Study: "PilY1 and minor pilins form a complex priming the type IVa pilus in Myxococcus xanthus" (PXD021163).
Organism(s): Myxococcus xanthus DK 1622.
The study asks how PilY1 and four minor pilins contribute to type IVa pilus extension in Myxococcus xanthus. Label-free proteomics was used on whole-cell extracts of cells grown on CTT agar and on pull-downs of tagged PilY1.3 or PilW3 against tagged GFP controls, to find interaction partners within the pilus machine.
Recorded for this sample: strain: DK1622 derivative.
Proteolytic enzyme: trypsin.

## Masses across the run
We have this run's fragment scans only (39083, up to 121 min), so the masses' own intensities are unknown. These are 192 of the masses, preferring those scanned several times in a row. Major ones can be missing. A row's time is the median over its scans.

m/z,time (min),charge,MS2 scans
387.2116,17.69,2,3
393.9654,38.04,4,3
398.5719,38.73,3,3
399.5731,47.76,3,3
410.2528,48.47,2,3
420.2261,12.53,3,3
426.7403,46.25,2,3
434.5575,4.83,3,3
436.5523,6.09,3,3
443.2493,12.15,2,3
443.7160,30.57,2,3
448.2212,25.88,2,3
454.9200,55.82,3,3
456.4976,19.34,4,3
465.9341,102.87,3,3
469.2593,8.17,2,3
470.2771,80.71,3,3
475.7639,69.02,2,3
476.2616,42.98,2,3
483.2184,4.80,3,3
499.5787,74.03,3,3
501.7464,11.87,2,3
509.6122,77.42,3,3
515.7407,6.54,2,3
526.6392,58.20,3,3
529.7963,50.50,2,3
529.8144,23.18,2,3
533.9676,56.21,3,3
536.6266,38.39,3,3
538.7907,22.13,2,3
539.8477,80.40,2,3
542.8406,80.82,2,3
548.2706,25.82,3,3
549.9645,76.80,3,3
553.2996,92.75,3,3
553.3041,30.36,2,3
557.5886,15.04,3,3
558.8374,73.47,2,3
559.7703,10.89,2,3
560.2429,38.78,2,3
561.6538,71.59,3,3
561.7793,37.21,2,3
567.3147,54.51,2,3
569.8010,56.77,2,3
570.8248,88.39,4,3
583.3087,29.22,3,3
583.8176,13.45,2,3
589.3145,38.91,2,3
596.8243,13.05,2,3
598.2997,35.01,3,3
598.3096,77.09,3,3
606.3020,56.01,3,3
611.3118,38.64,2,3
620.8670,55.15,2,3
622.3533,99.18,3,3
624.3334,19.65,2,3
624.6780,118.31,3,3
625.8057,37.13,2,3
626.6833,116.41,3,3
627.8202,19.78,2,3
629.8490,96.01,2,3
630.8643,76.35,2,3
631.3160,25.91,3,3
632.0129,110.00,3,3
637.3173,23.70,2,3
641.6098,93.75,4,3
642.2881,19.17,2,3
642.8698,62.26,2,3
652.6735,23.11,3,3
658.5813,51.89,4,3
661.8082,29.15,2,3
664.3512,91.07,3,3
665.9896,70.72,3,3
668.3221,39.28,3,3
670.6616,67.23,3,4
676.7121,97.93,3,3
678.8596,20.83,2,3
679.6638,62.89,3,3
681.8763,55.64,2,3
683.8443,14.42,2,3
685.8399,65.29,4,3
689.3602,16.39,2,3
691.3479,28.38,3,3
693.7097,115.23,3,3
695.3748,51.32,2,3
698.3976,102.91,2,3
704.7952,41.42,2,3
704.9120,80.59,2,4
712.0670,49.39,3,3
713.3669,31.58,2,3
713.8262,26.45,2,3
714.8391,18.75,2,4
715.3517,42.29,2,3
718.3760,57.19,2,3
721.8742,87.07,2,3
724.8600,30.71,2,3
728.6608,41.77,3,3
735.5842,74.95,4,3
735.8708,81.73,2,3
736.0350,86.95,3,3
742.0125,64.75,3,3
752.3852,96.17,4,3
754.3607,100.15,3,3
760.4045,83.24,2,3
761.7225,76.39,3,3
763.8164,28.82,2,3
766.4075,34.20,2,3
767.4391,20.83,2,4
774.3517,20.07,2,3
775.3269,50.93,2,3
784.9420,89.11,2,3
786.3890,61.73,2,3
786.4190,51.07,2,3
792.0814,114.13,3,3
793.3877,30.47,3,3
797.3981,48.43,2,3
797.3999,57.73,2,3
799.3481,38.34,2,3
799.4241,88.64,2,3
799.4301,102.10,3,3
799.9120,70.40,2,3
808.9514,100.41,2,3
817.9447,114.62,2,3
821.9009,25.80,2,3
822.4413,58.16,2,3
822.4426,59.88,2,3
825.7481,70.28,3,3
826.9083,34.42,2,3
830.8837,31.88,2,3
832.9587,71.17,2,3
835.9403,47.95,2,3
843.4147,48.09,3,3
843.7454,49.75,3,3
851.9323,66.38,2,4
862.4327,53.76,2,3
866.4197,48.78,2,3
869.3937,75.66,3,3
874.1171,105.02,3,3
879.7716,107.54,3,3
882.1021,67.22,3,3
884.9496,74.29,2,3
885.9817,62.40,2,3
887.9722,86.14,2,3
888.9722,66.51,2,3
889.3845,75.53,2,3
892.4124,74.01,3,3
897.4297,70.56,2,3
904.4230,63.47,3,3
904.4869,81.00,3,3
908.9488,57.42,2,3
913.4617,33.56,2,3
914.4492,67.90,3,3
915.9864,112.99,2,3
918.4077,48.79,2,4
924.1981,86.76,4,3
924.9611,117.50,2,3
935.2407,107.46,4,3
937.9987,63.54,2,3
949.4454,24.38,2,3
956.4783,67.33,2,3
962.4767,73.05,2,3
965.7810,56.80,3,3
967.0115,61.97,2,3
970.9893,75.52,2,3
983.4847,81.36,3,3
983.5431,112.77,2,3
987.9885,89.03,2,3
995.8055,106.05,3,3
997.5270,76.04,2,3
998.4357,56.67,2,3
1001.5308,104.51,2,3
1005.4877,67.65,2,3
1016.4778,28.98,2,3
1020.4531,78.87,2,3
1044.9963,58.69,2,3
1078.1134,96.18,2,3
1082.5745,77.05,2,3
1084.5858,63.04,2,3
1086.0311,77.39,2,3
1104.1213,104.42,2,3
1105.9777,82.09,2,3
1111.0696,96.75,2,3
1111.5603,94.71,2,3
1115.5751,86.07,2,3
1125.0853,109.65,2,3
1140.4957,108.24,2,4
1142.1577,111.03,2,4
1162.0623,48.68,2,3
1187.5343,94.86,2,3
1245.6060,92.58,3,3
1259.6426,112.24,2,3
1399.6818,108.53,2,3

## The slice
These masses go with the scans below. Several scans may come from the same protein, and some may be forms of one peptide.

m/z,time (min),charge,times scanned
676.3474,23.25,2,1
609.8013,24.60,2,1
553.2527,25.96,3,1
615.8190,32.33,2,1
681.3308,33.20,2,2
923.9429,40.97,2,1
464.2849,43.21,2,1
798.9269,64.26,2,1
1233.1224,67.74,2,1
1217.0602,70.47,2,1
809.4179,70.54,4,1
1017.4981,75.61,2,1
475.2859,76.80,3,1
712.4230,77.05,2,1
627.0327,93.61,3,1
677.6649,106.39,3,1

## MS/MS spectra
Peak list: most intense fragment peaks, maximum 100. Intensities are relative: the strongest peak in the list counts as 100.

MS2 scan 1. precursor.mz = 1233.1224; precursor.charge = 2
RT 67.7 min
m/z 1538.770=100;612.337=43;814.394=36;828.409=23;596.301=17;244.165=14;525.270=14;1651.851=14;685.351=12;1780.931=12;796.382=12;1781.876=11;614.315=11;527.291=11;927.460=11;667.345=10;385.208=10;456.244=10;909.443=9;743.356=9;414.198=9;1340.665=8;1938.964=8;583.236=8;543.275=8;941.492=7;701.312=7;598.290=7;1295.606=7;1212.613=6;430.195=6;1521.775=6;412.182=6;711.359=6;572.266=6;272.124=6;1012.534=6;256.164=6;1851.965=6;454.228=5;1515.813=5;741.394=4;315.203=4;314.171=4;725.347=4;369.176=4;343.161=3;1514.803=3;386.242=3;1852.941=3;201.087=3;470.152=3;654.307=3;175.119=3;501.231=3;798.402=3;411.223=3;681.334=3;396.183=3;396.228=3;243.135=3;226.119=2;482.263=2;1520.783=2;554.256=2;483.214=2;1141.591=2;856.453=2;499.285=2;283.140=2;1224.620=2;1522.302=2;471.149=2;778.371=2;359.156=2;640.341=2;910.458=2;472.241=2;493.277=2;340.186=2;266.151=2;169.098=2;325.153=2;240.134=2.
Possible peptides:
1. AAIEAASAELPTGAAEAISEPEAAPK - confident
Protein: PH domain-containing protein (MXAN_6930, Q1CX30)
Fragment matches: {"244.165": "y2", "315.203": "y3", "386.242": "y4", "612.337": "y6", "828.409": "y8", "941.492": "y9", "1012.534": "y10", "1212.613": "y12", "1340.665": "y14", "1538.770": "y16", "1651.851": "y17", "1938.964": "y20", "256.164": "b3", "385.208": "b4", "456.244": "b5", "614.315": "b7", "685.351": "b8", "814.394": "b9", "596.301": "b7-18", "667.345": "b8-18", "796.382": "b9-18", "1224.620": "prec-17^2", "169.098": "int AP", "201.087": "int EA", "240.134": "int AAP", "243.135": "int IE", "272.124": "int EAA", "314.171": "int AIE", "340.186": "int ELP", "343.161": "int AAEA", "359.156": "int EAAS", "369.176": "int PEAA", "411.223": "int AELP"}

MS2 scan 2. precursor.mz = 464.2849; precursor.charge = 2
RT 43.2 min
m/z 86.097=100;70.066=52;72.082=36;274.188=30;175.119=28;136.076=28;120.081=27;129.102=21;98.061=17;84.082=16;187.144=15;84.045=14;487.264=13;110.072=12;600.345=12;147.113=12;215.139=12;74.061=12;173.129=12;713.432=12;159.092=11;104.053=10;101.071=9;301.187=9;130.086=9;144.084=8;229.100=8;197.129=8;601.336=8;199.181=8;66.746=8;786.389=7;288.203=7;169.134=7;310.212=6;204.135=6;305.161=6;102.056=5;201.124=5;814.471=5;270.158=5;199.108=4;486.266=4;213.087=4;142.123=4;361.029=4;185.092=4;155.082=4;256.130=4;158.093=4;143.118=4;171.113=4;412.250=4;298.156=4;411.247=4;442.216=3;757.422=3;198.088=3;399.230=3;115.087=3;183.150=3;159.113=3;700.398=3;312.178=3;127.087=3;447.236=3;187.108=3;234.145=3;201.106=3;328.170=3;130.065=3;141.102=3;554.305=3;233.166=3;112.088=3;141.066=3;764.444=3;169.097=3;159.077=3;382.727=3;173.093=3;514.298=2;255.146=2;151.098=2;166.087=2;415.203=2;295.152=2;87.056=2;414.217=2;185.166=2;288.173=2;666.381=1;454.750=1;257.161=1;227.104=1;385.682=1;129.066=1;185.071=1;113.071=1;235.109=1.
Possible peptides:
1. LTLINTPR - leaning
2. ITLAPGTVR - doubtful
Protein: Lipoprotein (MXAN_5290, Q1D1N1), if the peptide is right
Fragment matches, taking the likeliest candidate: {"175.119": "y1", "487.264": "y4", "600.345": "y5", "713.432": "y6", "814.471": "y7", "215.139": "b2", "158.093": "y1-17", "255.146": "y2-17", "399.230": "y7-17^2", "197.129": "b2-18", "310.212": "b3-18", "187.144": "a2", "70.066": "immonium P", "74.061": "immonium T", "86.097": "immonium L/I", "87.056": "immonium N", "112.088": "immonium R-17"}

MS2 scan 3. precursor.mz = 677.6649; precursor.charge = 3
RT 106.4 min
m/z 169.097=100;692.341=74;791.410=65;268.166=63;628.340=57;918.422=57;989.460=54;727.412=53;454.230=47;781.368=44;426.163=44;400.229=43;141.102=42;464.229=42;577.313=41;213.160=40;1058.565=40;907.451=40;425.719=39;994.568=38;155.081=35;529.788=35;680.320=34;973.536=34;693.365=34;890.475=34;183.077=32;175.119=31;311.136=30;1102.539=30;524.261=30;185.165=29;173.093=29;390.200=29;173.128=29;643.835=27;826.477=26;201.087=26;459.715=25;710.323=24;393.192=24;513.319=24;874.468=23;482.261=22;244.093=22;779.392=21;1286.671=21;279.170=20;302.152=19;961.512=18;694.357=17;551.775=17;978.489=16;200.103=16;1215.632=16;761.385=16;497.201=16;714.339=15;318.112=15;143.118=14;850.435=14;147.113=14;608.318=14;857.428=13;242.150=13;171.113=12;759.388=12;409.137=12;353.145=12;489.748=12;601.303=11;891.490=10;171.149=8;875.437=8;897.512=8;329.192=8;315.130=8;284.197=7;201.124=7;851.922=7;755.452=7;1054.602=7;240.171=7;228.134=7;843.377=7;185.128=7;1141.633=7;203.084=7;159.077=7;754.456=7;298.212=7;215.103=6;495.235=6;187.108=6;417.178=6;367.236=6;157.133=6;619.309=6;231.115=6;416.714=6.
Possible peptides:
1. EAQDAMVALLAHAADWYR - confident
Protein: PilZ domain-containing protein (MXAN_0029, Q1DGB1)
Fragment matches: {"175.119": "y1", "524.261": "y3", "710.323": "y5", "781.368": "y6", "918.422": "y7", "459.715": "y7^2", "989.460": "y8", "495.235": "y8^2", "1102.539": "y9", "551.775": "y9^2", "1215.632": "y10", "608.318": "y10^2", "1286.671": "y11", "643.835": "y11^2", "693.365": "y12^2", "851.922": "y15^2", "201.087": "b2", "907.451": "y16-17^2", "183.077": "b2-18", "311.136": "b3-18", "426.163": "b4-18", "497.201": "b5-18", "173.093": "a2", "284.197": "int VAL", "298.212": "int ALL", "302.152": "int AMV", "315.130": "int AQD", "318.112": "int DAM", "417.178": "int DAMV"}
Likely interfering peptide: VLLQDFTGVPAVVDLAAM(ox)R [z=3] - b2 213.160, y3 393.192, y4 464.229, y5 577.313, y6 692.341, y7 791.410, b8 874.468, y8 890.475, y9 961.512, b9 973.536, y10 1058.565, b11 1141.633

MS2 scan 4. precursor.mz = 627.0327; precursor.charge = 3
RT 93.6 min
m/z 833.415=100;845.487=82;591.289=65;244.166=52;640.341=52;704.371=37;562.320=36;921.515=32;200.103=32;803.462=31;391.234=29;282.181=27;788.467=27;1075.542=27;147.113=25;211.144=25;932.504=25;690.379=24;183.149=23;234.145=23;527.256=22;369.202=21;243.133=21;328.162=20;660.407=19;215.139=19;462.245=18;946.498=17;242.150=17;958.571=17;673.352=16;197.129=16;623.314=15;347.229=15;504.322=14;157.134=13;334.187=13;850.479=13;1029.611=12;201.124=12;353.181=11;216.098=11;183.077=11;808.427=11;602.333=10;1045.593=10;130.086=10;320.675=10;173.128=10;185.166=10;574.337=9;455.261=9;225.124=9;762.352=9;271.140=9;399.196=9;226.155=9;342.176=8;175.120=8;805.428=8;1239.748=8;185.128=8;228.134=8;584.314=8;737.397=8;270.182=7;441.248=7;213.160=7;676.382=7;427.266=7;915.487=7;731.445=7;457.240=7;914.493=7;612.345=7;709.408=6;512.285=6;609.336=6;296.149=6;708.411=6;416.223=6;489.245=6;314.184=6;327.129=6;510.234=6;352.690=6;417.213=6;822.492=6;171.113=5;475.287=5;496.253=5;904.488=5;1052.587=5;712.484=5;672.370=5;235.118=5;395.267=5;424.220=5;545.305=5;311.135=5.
Possible peptides:
1. AQAQQIPLAIGGAGVLFPK - confident
Protein: PH domain-containing protein (MXAN_6930, Q1CX30)
Fragment matches: {"147.113": "y1", "244.166": "y2", "391.234": "y3", "504.322": "y4", "660.407": "y6", "731.445": "y7", "788.467": "y8", "845.487": "y9", "958.571": "y10", "1029.611": "y11", "1239.748": "y13", "200.103": "b2", "271.140": "b3", "399.196": "b4", "527.256": "b5", "640.341": "b6", "737.397": "b7", "850.479": "b8", "921.515": "b9", "130.086": "y1-17", "226.155": "y2-18", "183.077": "b2-17", "510.234": "b5-17", "623.314": "b6-17", "904.488": "b9-17", "612.345": "a6", "228.134": "int IGG", "242.150": "int AIG", "270.182": "int GVL", "282.181": "int PLA", "328.162": "int QAQ", "395.267": "int IPLA", "441.248": "int AQQI"}

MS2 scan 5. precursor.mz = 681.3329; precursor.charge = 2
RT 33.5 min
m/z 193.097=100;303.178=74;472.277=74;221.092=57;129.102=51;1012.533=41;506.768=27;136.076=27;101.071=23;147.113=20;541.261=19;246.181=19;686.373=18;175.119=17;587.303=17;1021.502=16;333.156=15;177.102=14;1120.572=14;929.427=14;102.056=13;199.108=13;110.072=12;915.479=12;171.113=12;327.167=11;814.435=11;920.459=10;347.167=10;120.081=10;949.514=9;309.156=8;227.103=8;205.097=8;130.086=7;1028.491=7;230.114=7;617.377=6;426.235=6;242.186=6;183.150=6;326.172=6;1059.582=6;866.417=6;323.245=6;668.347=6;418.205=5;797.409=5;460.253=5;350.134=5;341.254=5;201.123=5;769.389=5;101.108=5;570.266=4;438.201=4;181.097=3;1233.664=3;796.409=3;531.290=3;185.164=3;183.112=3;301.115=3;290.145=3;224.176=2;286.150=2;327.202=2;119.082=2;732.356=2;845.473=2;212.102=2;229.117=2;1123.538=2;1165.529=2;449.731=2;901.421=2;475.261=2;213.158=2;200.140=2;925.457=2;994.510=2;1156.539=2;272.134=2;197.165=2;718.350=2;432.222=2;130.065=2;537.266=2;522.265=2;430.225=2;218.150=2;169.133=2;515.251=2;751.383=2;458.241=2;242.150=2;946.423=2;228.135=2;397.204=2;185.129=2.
Possible peptides:
1. GYEPTQVDPEVK - confident
Protein: PilZ domain-containing protein (MXAN_0029, Q1DGB1)
Fragment matches: {"147.113": "y1", "246.181": "y2", "472.277": "y4", "587.303": "y5", "686.373": "y6", "814.435": "y7", "915.479": "y8", "458.241": "y8^2", "1012.533": "y9", "506.768": "y9^2", "221.092": "b2", "350.134": "b3", "129.102": "y1-18", "130.086": "y1-17", "797.409": "y7-17", "449.731": "y8-17^2", "193.097": "a2", "171.113": "int PT-28", "181.097": "int PT-18", "199.108": "int PT", "200.140": "int QV-28", "201.123": "int EV-28", "212.102": "int TQ-18", "227.103": "int EP", "228.135": "int QV", "229.117": "int EV", "230.114": "int TQ", "309.156": "int PTQ-18", "326.172": "int PEV", "327.167": "int PTQ", "426.235": "int PTQV", "541.261": "int PTQVD", "101.071": "immonium Q", "101.108": "immonium K", "102.056": "immonium E", "136.076": "immonium Y"}
Likely interfering peptide: GFQVC(cam)THAIGDR [z=2] - y1 175.119, b2 205.097, y2 290.145, b3 333.156, y3 347.167, b4 432.222, y4 460.253, y5 531.290, y6 668.347, y8 929.427, y9 1028.491

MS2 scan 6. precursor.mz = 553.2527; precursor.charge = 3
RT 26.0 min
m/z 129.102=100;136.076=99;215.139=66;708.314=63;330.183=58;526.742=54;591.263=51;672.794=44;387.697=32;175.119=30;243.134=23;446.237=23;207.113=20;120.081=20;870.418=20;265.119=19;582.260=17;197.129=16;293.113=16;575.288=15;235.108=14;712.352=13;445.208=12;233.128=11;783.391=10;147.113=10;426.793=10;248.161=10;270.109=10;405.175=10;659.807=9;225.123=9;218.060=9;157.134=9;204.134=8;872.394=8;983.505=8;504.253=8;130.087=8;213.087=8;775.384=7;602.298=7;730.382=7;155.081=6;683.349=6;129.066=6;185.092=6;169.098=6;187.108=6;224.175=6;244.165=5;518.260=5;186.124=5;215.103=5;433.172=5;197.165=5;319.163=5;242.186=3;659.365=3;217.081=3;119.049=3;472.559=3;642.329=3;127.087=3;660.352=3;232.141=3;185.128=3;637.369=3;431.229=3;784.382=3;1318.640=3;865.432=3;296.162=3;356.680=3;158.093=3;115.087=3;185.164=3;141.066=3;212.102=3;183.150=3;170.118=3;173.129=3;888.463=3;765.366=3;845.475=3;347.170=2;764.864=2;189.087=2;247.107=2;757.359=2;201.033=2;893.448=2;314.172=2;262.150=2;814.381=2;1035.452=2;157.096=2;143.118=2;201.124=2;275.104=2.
Possible peptides:
1. ELAYEYDDGRPSSR - confident
Protein: PH domain-containing protein (MXAN_6930, Q1CX30)
Fragment matches: {"175.119": "y1", "262.150": "y2", "446.237": "y4", "659.365": "y6", "330.183": "y6^2", "387.697": "y7^2", "445.208": "y8^2", "526.742": "y9^2", "591.263": "y10^2", "672.794": "y11^2", "708.314": "y12^2", "764.864": "y13^2", "243.134": "b2", "314.172": "b3", "158.093": "y1-17", "642.329": "y6-17", "757.359": "y7-17", "872.394": "y8-17", "1035.452": "y9-17", "582.260": "y10-18^2", "225.123": "b2-18", "296.162": "b3-18", "215.139": "a2", "157.096": "int PS-28", "157.134": "int LA-28", "185.092": "int PS", "185.128": "int LA", "207.113": "int AY-28", "235.108": "int AY", "265.119": "int YE-28", "275.104": "int YE-18", "293.113": "int YE", "136.076": "immonium Y", "765.366": "y13^2 isotope"}
Likely interfering peptide: KLPDGYLSAHANQSR [z=3] - b2 242.186, y4 504.253, y5 575.288, y6 712.352, y7 783.391, y8 870.418, y9 983.505

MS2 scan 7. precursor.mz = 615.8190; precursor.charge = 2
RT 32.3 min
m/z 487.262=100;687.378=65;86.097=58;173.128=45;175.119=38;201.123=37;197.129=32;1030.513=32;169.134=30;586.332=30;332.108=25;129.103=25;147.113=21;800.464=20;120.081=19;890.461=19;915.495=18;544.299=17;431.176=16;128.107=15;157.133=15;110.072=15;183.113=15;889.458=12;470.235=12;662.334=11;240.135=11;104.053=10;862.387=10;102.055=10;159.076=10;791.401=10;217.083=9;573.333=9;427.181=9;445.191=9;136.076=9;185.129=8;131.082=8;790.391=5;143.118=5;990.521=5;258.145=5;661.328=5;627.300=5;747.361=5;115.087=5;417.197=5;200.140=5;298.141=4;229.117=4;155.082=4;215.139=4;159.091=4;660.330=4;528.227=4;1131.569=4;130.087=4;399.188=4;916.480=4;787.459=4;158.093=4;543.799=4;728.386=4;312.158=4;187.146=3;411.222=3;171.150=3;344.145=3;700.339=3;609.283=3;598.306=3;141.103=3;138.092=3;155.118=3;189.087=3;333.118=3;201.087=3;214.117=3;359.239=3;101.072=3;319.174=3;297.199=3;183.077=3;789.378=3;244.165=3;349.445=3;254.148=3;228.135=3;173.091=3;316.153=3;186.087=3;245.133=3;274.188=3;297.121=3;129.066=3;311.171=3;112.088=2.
Possible peptides:
1. VTDDLTVPAGSR - confident
Protein: Lipoprotein (MXAN_5290, Q1D1N1)
Fragment matches: {"175.119": "y1", "319.174": "y3", "487.262": "y5", "586.332": "y6", "687.378": "y7", "800.464": "y8", "915.495": "y9", "1030.513": "y10", "1131.569": "y11", "201.123": "b2", "316.153": "b3", "431.176": "b4", "158.093": "y1-17", "470.235": "y5-17", "183.113": "b2-18", "298.141": "b3-18", "627.300": "b6-18", "173.128": "a2", "101.072": "int AG-28", "129.066": "int AG", "169.134": "int VP-28", "187.146": "int LT-28", "189.087": "int TD-28", "197.129": "int VP", "215.139": "int LT", "217.083": "int TD", "229.117": "int DL", "332.108": "int TDD", "344.145": "int DDL", "445.191": "int TDDL", "86.097": "immonium L/I", "112.088": "immonium R-17"}

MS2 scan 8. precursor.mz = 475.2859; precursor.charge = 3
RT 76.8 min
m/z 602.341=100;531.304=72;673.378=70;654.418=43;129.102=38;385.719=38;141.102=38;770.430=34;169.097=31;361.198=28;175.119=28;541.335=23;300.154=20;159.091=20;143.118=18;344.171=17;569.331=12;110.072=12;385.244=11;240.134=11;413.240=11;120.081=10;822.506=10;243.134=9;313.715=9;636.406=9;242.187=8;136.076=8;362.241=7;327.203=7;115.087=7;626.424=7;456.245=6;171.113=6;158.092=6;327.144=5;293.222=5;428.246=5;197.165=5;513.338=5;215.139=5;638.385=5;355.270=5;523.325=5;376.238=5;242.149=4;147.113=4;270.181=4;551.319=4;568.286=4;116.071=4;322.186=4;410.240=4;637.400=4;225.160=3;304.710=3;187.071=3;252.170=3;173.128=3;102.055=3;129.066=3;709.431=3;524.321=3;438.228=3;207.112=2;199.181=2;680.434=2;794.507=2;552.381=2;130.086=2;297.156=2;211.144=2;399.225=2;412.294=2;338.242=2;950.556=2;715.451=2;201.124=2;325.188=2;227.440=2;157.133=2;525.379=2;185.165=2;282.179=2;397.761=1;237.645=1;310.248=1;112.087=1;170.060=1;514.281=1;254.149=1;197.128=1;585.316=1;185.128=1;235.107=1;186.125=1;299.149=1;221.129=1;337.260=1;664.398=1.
Possible peptides:
1. LKLEGLPAAGLWR - confident
Protein: PH domain-containing protein (MXAN_6930, Q1CX30)
Fragment matches: {"175.119": "y1", "361.198": "y2", "237.645": "y3^2", "531.304": "y4", "602.341": "y5", "673.378": "y6", "770.430": "y7", "385.719": "y7^2", "242.187": "b2", "355.270": "b3", "541.335": "b5", "654.418": "b6", "376.238": "b7^2", "822.506": "b8", "158.092": "y1-17", "344.171": "y2-17", "514.281": "y4-17", "585.316": "y5-17", "225.160": "b2-17", "337.260": "b3-18", "338.242": "b3-17", "523.325": "b5-18", "636.406": "b6-18", "513.338": "a5", "626.424": "a6", "794.507": "a8", "129.066": "int AG", "141.102": "int PA-28", "143.118": "int GL-28", "169.097": "int PA", "171.113": "int GL", "187.071": "int EG", "211.144": "int LP", "215.139": "int LE-28", "240.134": "int PAA", "242.149": "int AGL", "243.134": "int LE", "282.179": "int LPA", "297.156": "int PAAG", "300.154": "int LEG", "410.240": "int PAAGL", "413.240": "int LEGL", "102.055": "immonium E", "112.087": "immonium R-17", "159.091": "immonium W"}

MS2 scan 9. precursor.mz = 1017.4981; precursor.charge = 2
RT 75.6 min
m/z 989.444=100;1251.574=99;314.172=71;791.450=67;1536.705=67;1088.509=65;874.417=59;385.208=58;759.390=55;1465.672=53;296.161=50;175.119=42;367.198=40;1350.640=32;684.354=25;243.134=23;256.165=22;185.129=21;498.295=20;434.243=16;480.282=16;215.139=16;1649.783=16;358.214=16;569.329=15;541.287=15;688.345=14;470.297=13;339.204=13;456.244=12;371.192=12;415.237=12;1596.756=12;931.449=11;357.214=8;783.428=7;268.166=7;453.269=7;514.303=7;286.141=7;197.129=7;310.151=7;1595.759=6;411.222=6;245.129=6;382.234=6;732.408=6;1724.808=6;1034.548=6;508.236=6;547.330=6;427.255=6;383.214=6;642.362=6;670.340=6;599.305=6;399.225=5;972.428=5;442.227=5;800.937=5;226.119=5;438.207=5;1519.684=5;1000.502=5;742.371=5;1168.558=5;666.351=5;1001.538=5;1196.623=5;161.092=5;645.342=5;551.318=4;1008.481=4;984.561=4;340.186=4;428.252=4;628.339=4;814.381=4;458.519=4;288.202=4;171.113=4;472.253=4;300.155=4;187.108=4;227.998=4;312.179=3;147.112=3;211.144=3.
Possible peptides: unidentified

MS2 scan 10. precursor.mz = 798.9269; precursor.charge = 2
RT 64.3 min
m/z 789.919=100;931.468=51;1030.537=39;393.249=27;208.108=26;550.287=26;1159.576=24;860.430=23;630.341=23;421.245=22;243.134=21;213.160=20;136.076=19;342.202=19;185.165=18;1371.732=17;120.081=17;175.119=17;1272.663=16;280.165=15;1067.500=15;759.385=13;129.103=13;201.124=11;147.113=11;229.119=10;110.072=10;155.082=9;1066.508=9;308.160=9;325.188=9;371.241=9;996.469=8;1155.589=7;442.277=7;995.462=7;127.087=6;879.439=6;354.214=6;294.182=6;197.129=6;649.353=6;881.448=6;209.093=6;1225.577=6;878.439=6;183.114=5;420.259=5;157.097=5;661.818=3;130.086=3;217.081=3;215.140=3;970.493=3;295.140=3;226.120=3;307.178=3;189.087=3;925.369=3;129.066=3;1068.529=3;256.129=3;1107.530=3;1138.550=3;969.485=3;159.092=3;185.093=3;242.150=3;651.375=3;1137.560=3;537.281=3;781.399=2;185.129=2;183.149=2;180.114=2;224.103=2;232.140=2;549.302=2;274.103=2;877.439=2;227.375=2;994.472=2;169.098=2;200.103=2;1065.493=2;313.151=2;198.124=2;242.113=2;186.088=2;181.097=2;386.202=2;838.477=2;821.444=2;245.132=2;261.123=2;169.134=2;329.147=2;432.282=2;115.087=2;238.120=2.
Possible peptides:
1. QPVLEVATEGMAPVR - confident
Protein: PilZ domain-containing protein (MXAN_0029, Q1DGB1)
Fragment matches: {"175.119": "y1", "371.241": "y3", "442.277": "y4", "630.341": "y6", "759.385": "y7", "860.430": "y8", "931.468": "y9", "1030.537": "y10", "1159.576": "y11", "1272.663": "y12", "1371.732": "y13", "226.120": "b2", "325.188": "b3", "354.214": "y3-17", "208.108": "b2-18", "209.093": "b2-17", "307.178": "b3-18", "308.160": "b3-17", "420.259": "b4-18", "421.245": "b4-17", "549.302": "b5-18", "550.287": "b5-17", "649.353": "b6-17", "821.444": "b8-17", "1137.560": "b11-18", "1138.550": "b11-17", "198.124": "a2", "789.919": "prec-18^2", "169.098": "int AP", "169.134": "int PV-28", "185.165": "int VL-28", "197.129": "int PV", "201.124": "int EV-28", "213.160": "int VL", "215.140": "int LE-28", "229.119": "int EV", "243.134": "int LE", "342.202": "int VLE"}

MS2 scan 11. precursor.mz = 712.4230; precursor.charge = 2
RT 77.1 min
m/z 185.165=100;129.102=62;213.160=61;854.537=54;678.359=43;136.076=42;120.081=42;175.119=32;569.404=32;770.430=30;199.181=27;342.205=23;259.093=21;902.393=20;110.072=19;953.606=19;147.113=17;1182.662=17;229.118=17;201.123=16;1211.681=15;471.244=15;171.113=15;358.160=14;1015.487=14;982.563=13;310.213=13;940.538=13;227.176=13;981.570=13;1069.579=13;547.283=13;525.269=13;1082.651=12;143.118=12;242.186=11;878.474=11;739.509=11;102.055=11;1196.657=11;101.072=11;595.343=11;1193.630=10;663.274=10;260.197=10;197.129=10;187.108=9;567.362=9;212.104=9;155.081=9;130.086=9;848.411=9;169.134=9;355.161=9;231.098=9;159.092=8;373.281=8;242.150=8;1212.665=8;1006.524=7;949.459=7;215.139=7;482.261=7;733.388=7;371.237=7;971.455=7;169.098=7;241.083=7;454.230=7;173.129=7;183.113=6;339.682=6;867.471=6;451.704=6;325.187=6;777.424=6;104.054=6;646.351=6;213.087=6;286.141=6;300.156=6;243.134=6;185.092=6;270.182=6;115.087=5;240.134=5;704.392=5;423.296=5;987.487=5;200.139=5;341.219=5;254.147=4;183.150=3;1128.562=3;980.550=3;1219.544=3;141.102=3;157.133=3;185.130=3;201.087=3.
Same neutral mass as scan 8, in a different charge state and at about the same time. Shared peaks include that scan's b2, y1 and y7.
Possible peptides:
1. LKLEGLPAAGLWR - fairly confident
Protein: PH domain-containing protein (MXAN_6930, Q1CX30)
Fragment matches: {"175.119": "y1", "770.430": "y7", "940.538": "y9", "1069.579": "y10", "1182.662": "y11", "242.186": "b2", "102.055": "immonium E", "159.092": "immonium W"}
Likely interfering peptide: FERDDPAAILQTVPGVYSR [z=3] - b5 663.274, y6 678.359, y7 777.424, y8 878.474, b9 1015.487, b10 1128.562

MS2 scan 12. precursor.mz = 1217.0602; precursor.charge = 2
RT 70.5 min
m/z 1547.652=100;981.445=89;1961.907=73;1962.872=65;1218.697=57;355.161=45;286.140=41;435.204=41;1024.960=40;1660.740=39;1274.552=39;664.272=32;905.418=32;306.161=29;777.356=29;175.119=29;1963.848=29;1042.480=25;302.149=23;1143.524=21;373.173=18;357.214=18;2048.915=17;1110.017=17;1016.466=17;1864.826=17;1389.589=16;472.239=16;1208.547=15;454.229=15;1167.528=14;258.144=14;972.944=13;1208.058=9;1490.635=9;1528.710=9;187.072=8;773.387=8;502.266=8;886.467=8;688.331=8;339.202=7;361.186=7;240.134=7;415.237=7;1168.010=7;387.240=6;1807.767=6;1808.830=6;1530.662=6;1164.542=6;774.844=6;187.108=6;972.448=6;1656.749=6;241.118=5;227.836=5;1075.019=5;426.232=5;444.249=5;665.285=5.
Possible peptides: no peptide assigned

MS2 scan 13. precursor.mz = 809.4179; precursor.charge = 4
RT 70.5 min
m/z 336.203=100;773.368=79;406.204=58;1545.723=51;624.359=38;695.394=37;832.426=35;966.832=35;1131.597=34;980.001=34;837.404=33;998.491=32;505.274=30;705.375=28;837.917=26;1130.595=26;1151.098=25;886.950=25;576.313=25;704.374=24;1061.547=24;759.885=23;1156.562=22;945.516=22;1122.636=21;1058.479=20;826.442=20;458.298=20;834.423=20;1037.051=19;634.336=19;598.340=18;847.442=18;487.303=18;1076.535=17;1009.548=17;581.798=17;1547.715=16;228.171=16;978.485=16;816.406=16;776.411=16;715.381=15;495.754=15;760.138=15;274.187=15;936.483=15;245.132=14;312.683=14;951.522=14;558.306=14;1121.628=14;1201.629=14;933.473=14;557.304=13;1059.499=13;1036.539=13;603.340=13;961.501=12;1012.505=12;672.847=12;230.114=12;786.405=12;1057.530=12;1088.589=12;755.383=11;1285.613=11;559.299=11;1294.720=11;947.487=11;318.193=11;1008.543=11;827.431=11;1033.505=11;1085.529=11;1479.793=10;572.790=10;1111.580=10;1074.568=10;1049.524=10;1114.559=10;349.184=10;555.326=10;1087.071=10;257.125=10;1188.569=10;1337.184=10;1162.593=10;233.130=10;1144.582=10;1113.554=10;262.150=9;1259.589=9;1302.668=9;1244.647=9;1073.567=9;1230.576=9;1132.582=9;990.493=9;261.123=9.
Possible peptides:
1. VVHPEGQSVGATLSVVKPYEGSWMAHQLAR via the M+1 peak - confident
Protein: PilZ domain-containing protein (MXAN_0029, Q1DGB1)
Fragment matches: {"487.303": "y4", "624.359": "y5", "312.683": "y5^2", "695.394": "y6", "826.442": "y7", "1012.505": "y8", "1156.562": "y10", "1285.613": "y11", "1545.723": "y13", "773.368": "y13^2", "837.404": "y14^2", "886.950": "y15^2", "936.483": "y16^2", "980.001": "y17^2", "1036.539": "y18^2", "1087.071": "y19^2", "1151.098": "y21^2", "966.832": "y27^3", "336.203": "b3", "834.423": "b8", "933.473": "b9", "990.493": "b10", "495.754": "b10^2", "1061.547": "b11", "1162.593": "b12", "581.798": "b12^2", "1111.580": "b22^2", "318.193": "b3-18", "816.406": "b8-18", "1144.582": "b12-18", "572.790": "b12-18^2", "672.847": "b14-18^2", "228.171": "int VK", "230.114": "int GAT", "233.130": "int PY-28", "261.123": "int PY"}

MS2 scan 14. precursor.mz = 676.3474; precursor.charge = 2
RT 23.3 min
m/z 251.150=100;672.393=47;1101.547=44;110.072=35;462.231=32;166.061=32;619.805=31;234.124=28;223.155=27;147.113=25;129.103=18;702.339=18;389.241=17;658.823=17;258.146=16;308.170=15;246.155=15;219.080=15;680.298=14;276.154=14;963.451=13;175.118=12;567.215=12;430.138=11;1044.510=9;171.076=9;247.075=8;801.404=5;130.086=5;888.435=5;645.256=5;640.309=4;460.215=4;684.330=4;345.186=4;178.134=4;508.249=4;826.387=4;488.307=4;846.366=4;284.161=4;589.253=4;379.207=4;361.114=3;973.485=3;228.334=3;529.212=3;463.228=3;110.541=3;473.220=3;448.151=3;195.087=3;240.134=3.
Possible peptides:
1. LHGAEGDPSVLEK - confident
Protein: PH domain-containing protein (MXAN_6930, Q1CX30)
Fragment matches: {"147.113": "y1", "276.154": "y2", "389.241": "y3", "488.307": "y4", "672.393": "y6", "973.485": "y9", "1044.510": "y10", "1101.547": "y11", "619.805": "y12^2", "251.150": "b2", "308.170": "b3", "379.207": "b4", "508.249": "b5", "680.298": "b7", "963.451": "b10", "129.103": "y1-18", "130.086": "y1-17", "258.146": "y2-18", "846.366": "b9-18", "473.220": "b10-18^2", "223.155": "a2", "195.087": "int HG", "284.161": "int PSV", "110.072": "immonium H"}

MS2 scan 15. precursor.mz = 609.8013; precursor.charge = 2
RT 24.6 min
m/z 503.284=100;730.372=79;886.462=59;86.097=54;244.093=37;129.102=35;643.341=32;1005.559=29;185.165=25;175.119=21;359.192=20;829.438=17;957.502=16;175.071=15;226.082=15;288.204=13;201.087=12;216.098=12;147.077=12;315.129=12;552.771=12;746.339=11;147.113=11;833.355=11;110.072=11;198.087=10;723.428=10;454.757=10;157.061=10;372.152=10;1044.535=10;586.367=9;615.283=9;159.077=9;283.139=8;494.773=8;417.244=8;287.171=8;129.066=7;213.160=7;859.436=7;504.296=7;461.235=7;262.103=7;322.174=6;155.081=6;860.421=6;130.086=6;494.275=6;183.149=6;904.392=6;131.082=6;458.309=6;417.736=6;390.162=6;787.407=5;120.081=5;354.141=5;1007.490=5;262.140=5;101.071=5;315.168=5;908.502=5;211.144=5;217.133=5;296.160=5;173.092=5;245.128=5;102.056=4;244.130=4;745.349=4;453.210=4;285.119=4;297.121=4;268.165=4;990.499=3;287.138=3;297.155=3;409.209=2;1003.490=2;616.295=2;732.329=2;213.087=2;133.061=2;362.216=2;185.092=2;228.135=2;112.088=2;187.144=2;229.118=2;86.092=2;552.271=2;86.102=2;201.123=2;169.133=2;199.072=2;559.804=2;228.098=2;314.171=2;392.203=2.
Possible peptides:
1. SSSAGVSPEEIR - confident
Protein: PH domain-containing protein (MXAN_6930, Q1CX30)
Fragment matches: {"175.119": "y1", "288.204": "y2", "417.244": "y3", "643.341": "y5", "730.372": "y6", "829.438": "y7", "886.462": "y8", "957.502": "y9", "1044.535": "y10", "175.071": "b2", "262.103": "b3", "390.162": "b5", "157.061": "b2-18", "244.093": "b3-18", "315.129": "b4-18", "372.152": "b5-18", "147.077": "a2", "198.087": "int SAG-18", "216.098": "int SAG", "228.135": "int AGV", "244.130": "int GVS", "315.168": "int SAGV", "86.097": "immonium L/I", "102.056": "immonium E", "112.088": "immonium R-17"}
Likely interfering peptide: IVPGQHQLAVR [z=2] - b2 213.160, y4 458.309, y5 586.367, y6 723.428, y8 908.502, y9 1005.559

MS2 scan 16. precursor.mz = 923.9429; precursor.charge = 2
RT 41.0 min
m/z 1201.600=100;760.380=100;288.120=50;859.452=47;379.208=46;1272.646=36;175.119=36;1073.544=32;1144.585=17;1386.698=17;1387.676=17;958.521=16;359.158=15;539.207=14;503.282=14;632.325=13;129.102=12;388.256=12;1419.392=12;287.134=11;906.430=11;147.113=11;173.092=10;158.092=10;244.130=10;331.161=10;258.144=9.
Possible peptides: no confident match
Seems to contain ions of: ATDATNAGADVVGAEDLQK [z=2] - y1 147.113, b2 173.092, b3 288.120, b4 359.158, y3 388.256, y4 503.282, y5 632.325, y7 760.380, y8 859.452, y9 958.521, y10 1073.544, y11 1144.585, y12 1201.600, y13 1272.646

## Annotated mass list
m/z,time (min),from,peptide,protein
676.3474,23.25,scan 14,LHGAEGDPSVLEK,PH domain-containing protein (Q1CX30)
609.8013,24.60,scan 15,SSSAGVSPEEIR,PH domain-containing protein (Q1CX30)
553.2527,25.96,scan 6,ELAYEYDDGRPSSR,PH domain-containing protein (Q1CX30)
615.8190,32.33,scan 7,VTDDLTVPAGSR,Lipoprotein (Q1D1N1)
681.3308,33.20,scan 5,GYEPTQVDPEVK,PilZ domain-containing protein (Q1DGB1)
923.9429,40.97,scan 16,unassigned,-
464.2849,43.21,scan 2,LTLINTPR (uncertain),"Lipoprotein (Q1D1N1), if the peptide is right"
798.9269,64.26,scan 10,QPVLEVATEGMAPVR,PilZ domain-containing protein (Q1DGB1)
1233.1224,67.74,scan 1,AAIEAASAELPTGAAEAISEPEAAPK,PH domain-containing protein (Q1CX30)
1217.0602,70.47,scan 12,unassigned,-
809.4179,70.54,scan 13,VVHPEGQSVGATLSVVKPYEGSWMAHQLAR via the M+1 peak,PilZ domain-containing protein (Q1DGB1)
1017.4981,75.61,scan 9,unassigned,-
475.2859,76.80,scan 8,LKLEGLPAAGLWR,PH domain-containing protein (Q1CX30)
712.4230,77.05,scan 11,LKLEGLPAAGLWR,PH domain-containing protein (Q1CX30)
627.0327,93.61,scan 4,AQAQQIPLAIGGAGVLFPK,PH domain-containing protein (Q1CX30)
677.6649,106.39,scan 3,EAQDAMVALLAHAADWYR,PilZ domain-containing protein (Q1DGB1)

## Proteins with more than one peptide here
- Scans 1, 4, 6, 8, 11, 14 and 15: 6 peptides of PH domain-containing protein (MXAN_6930, Q1CX30). These scans cover residues 14-25, 60-72, 75-87, 235-248, 260-278 and 310-335 of its 494 residues.
- Scans 3, 5, 10 and 13: 4 peptides of PilZ domain-containing protein (MXAN_0029, Q1DGB1). These scans cover residues 295-309, 407-436, 457-468 and 619-636 of its 693 residues.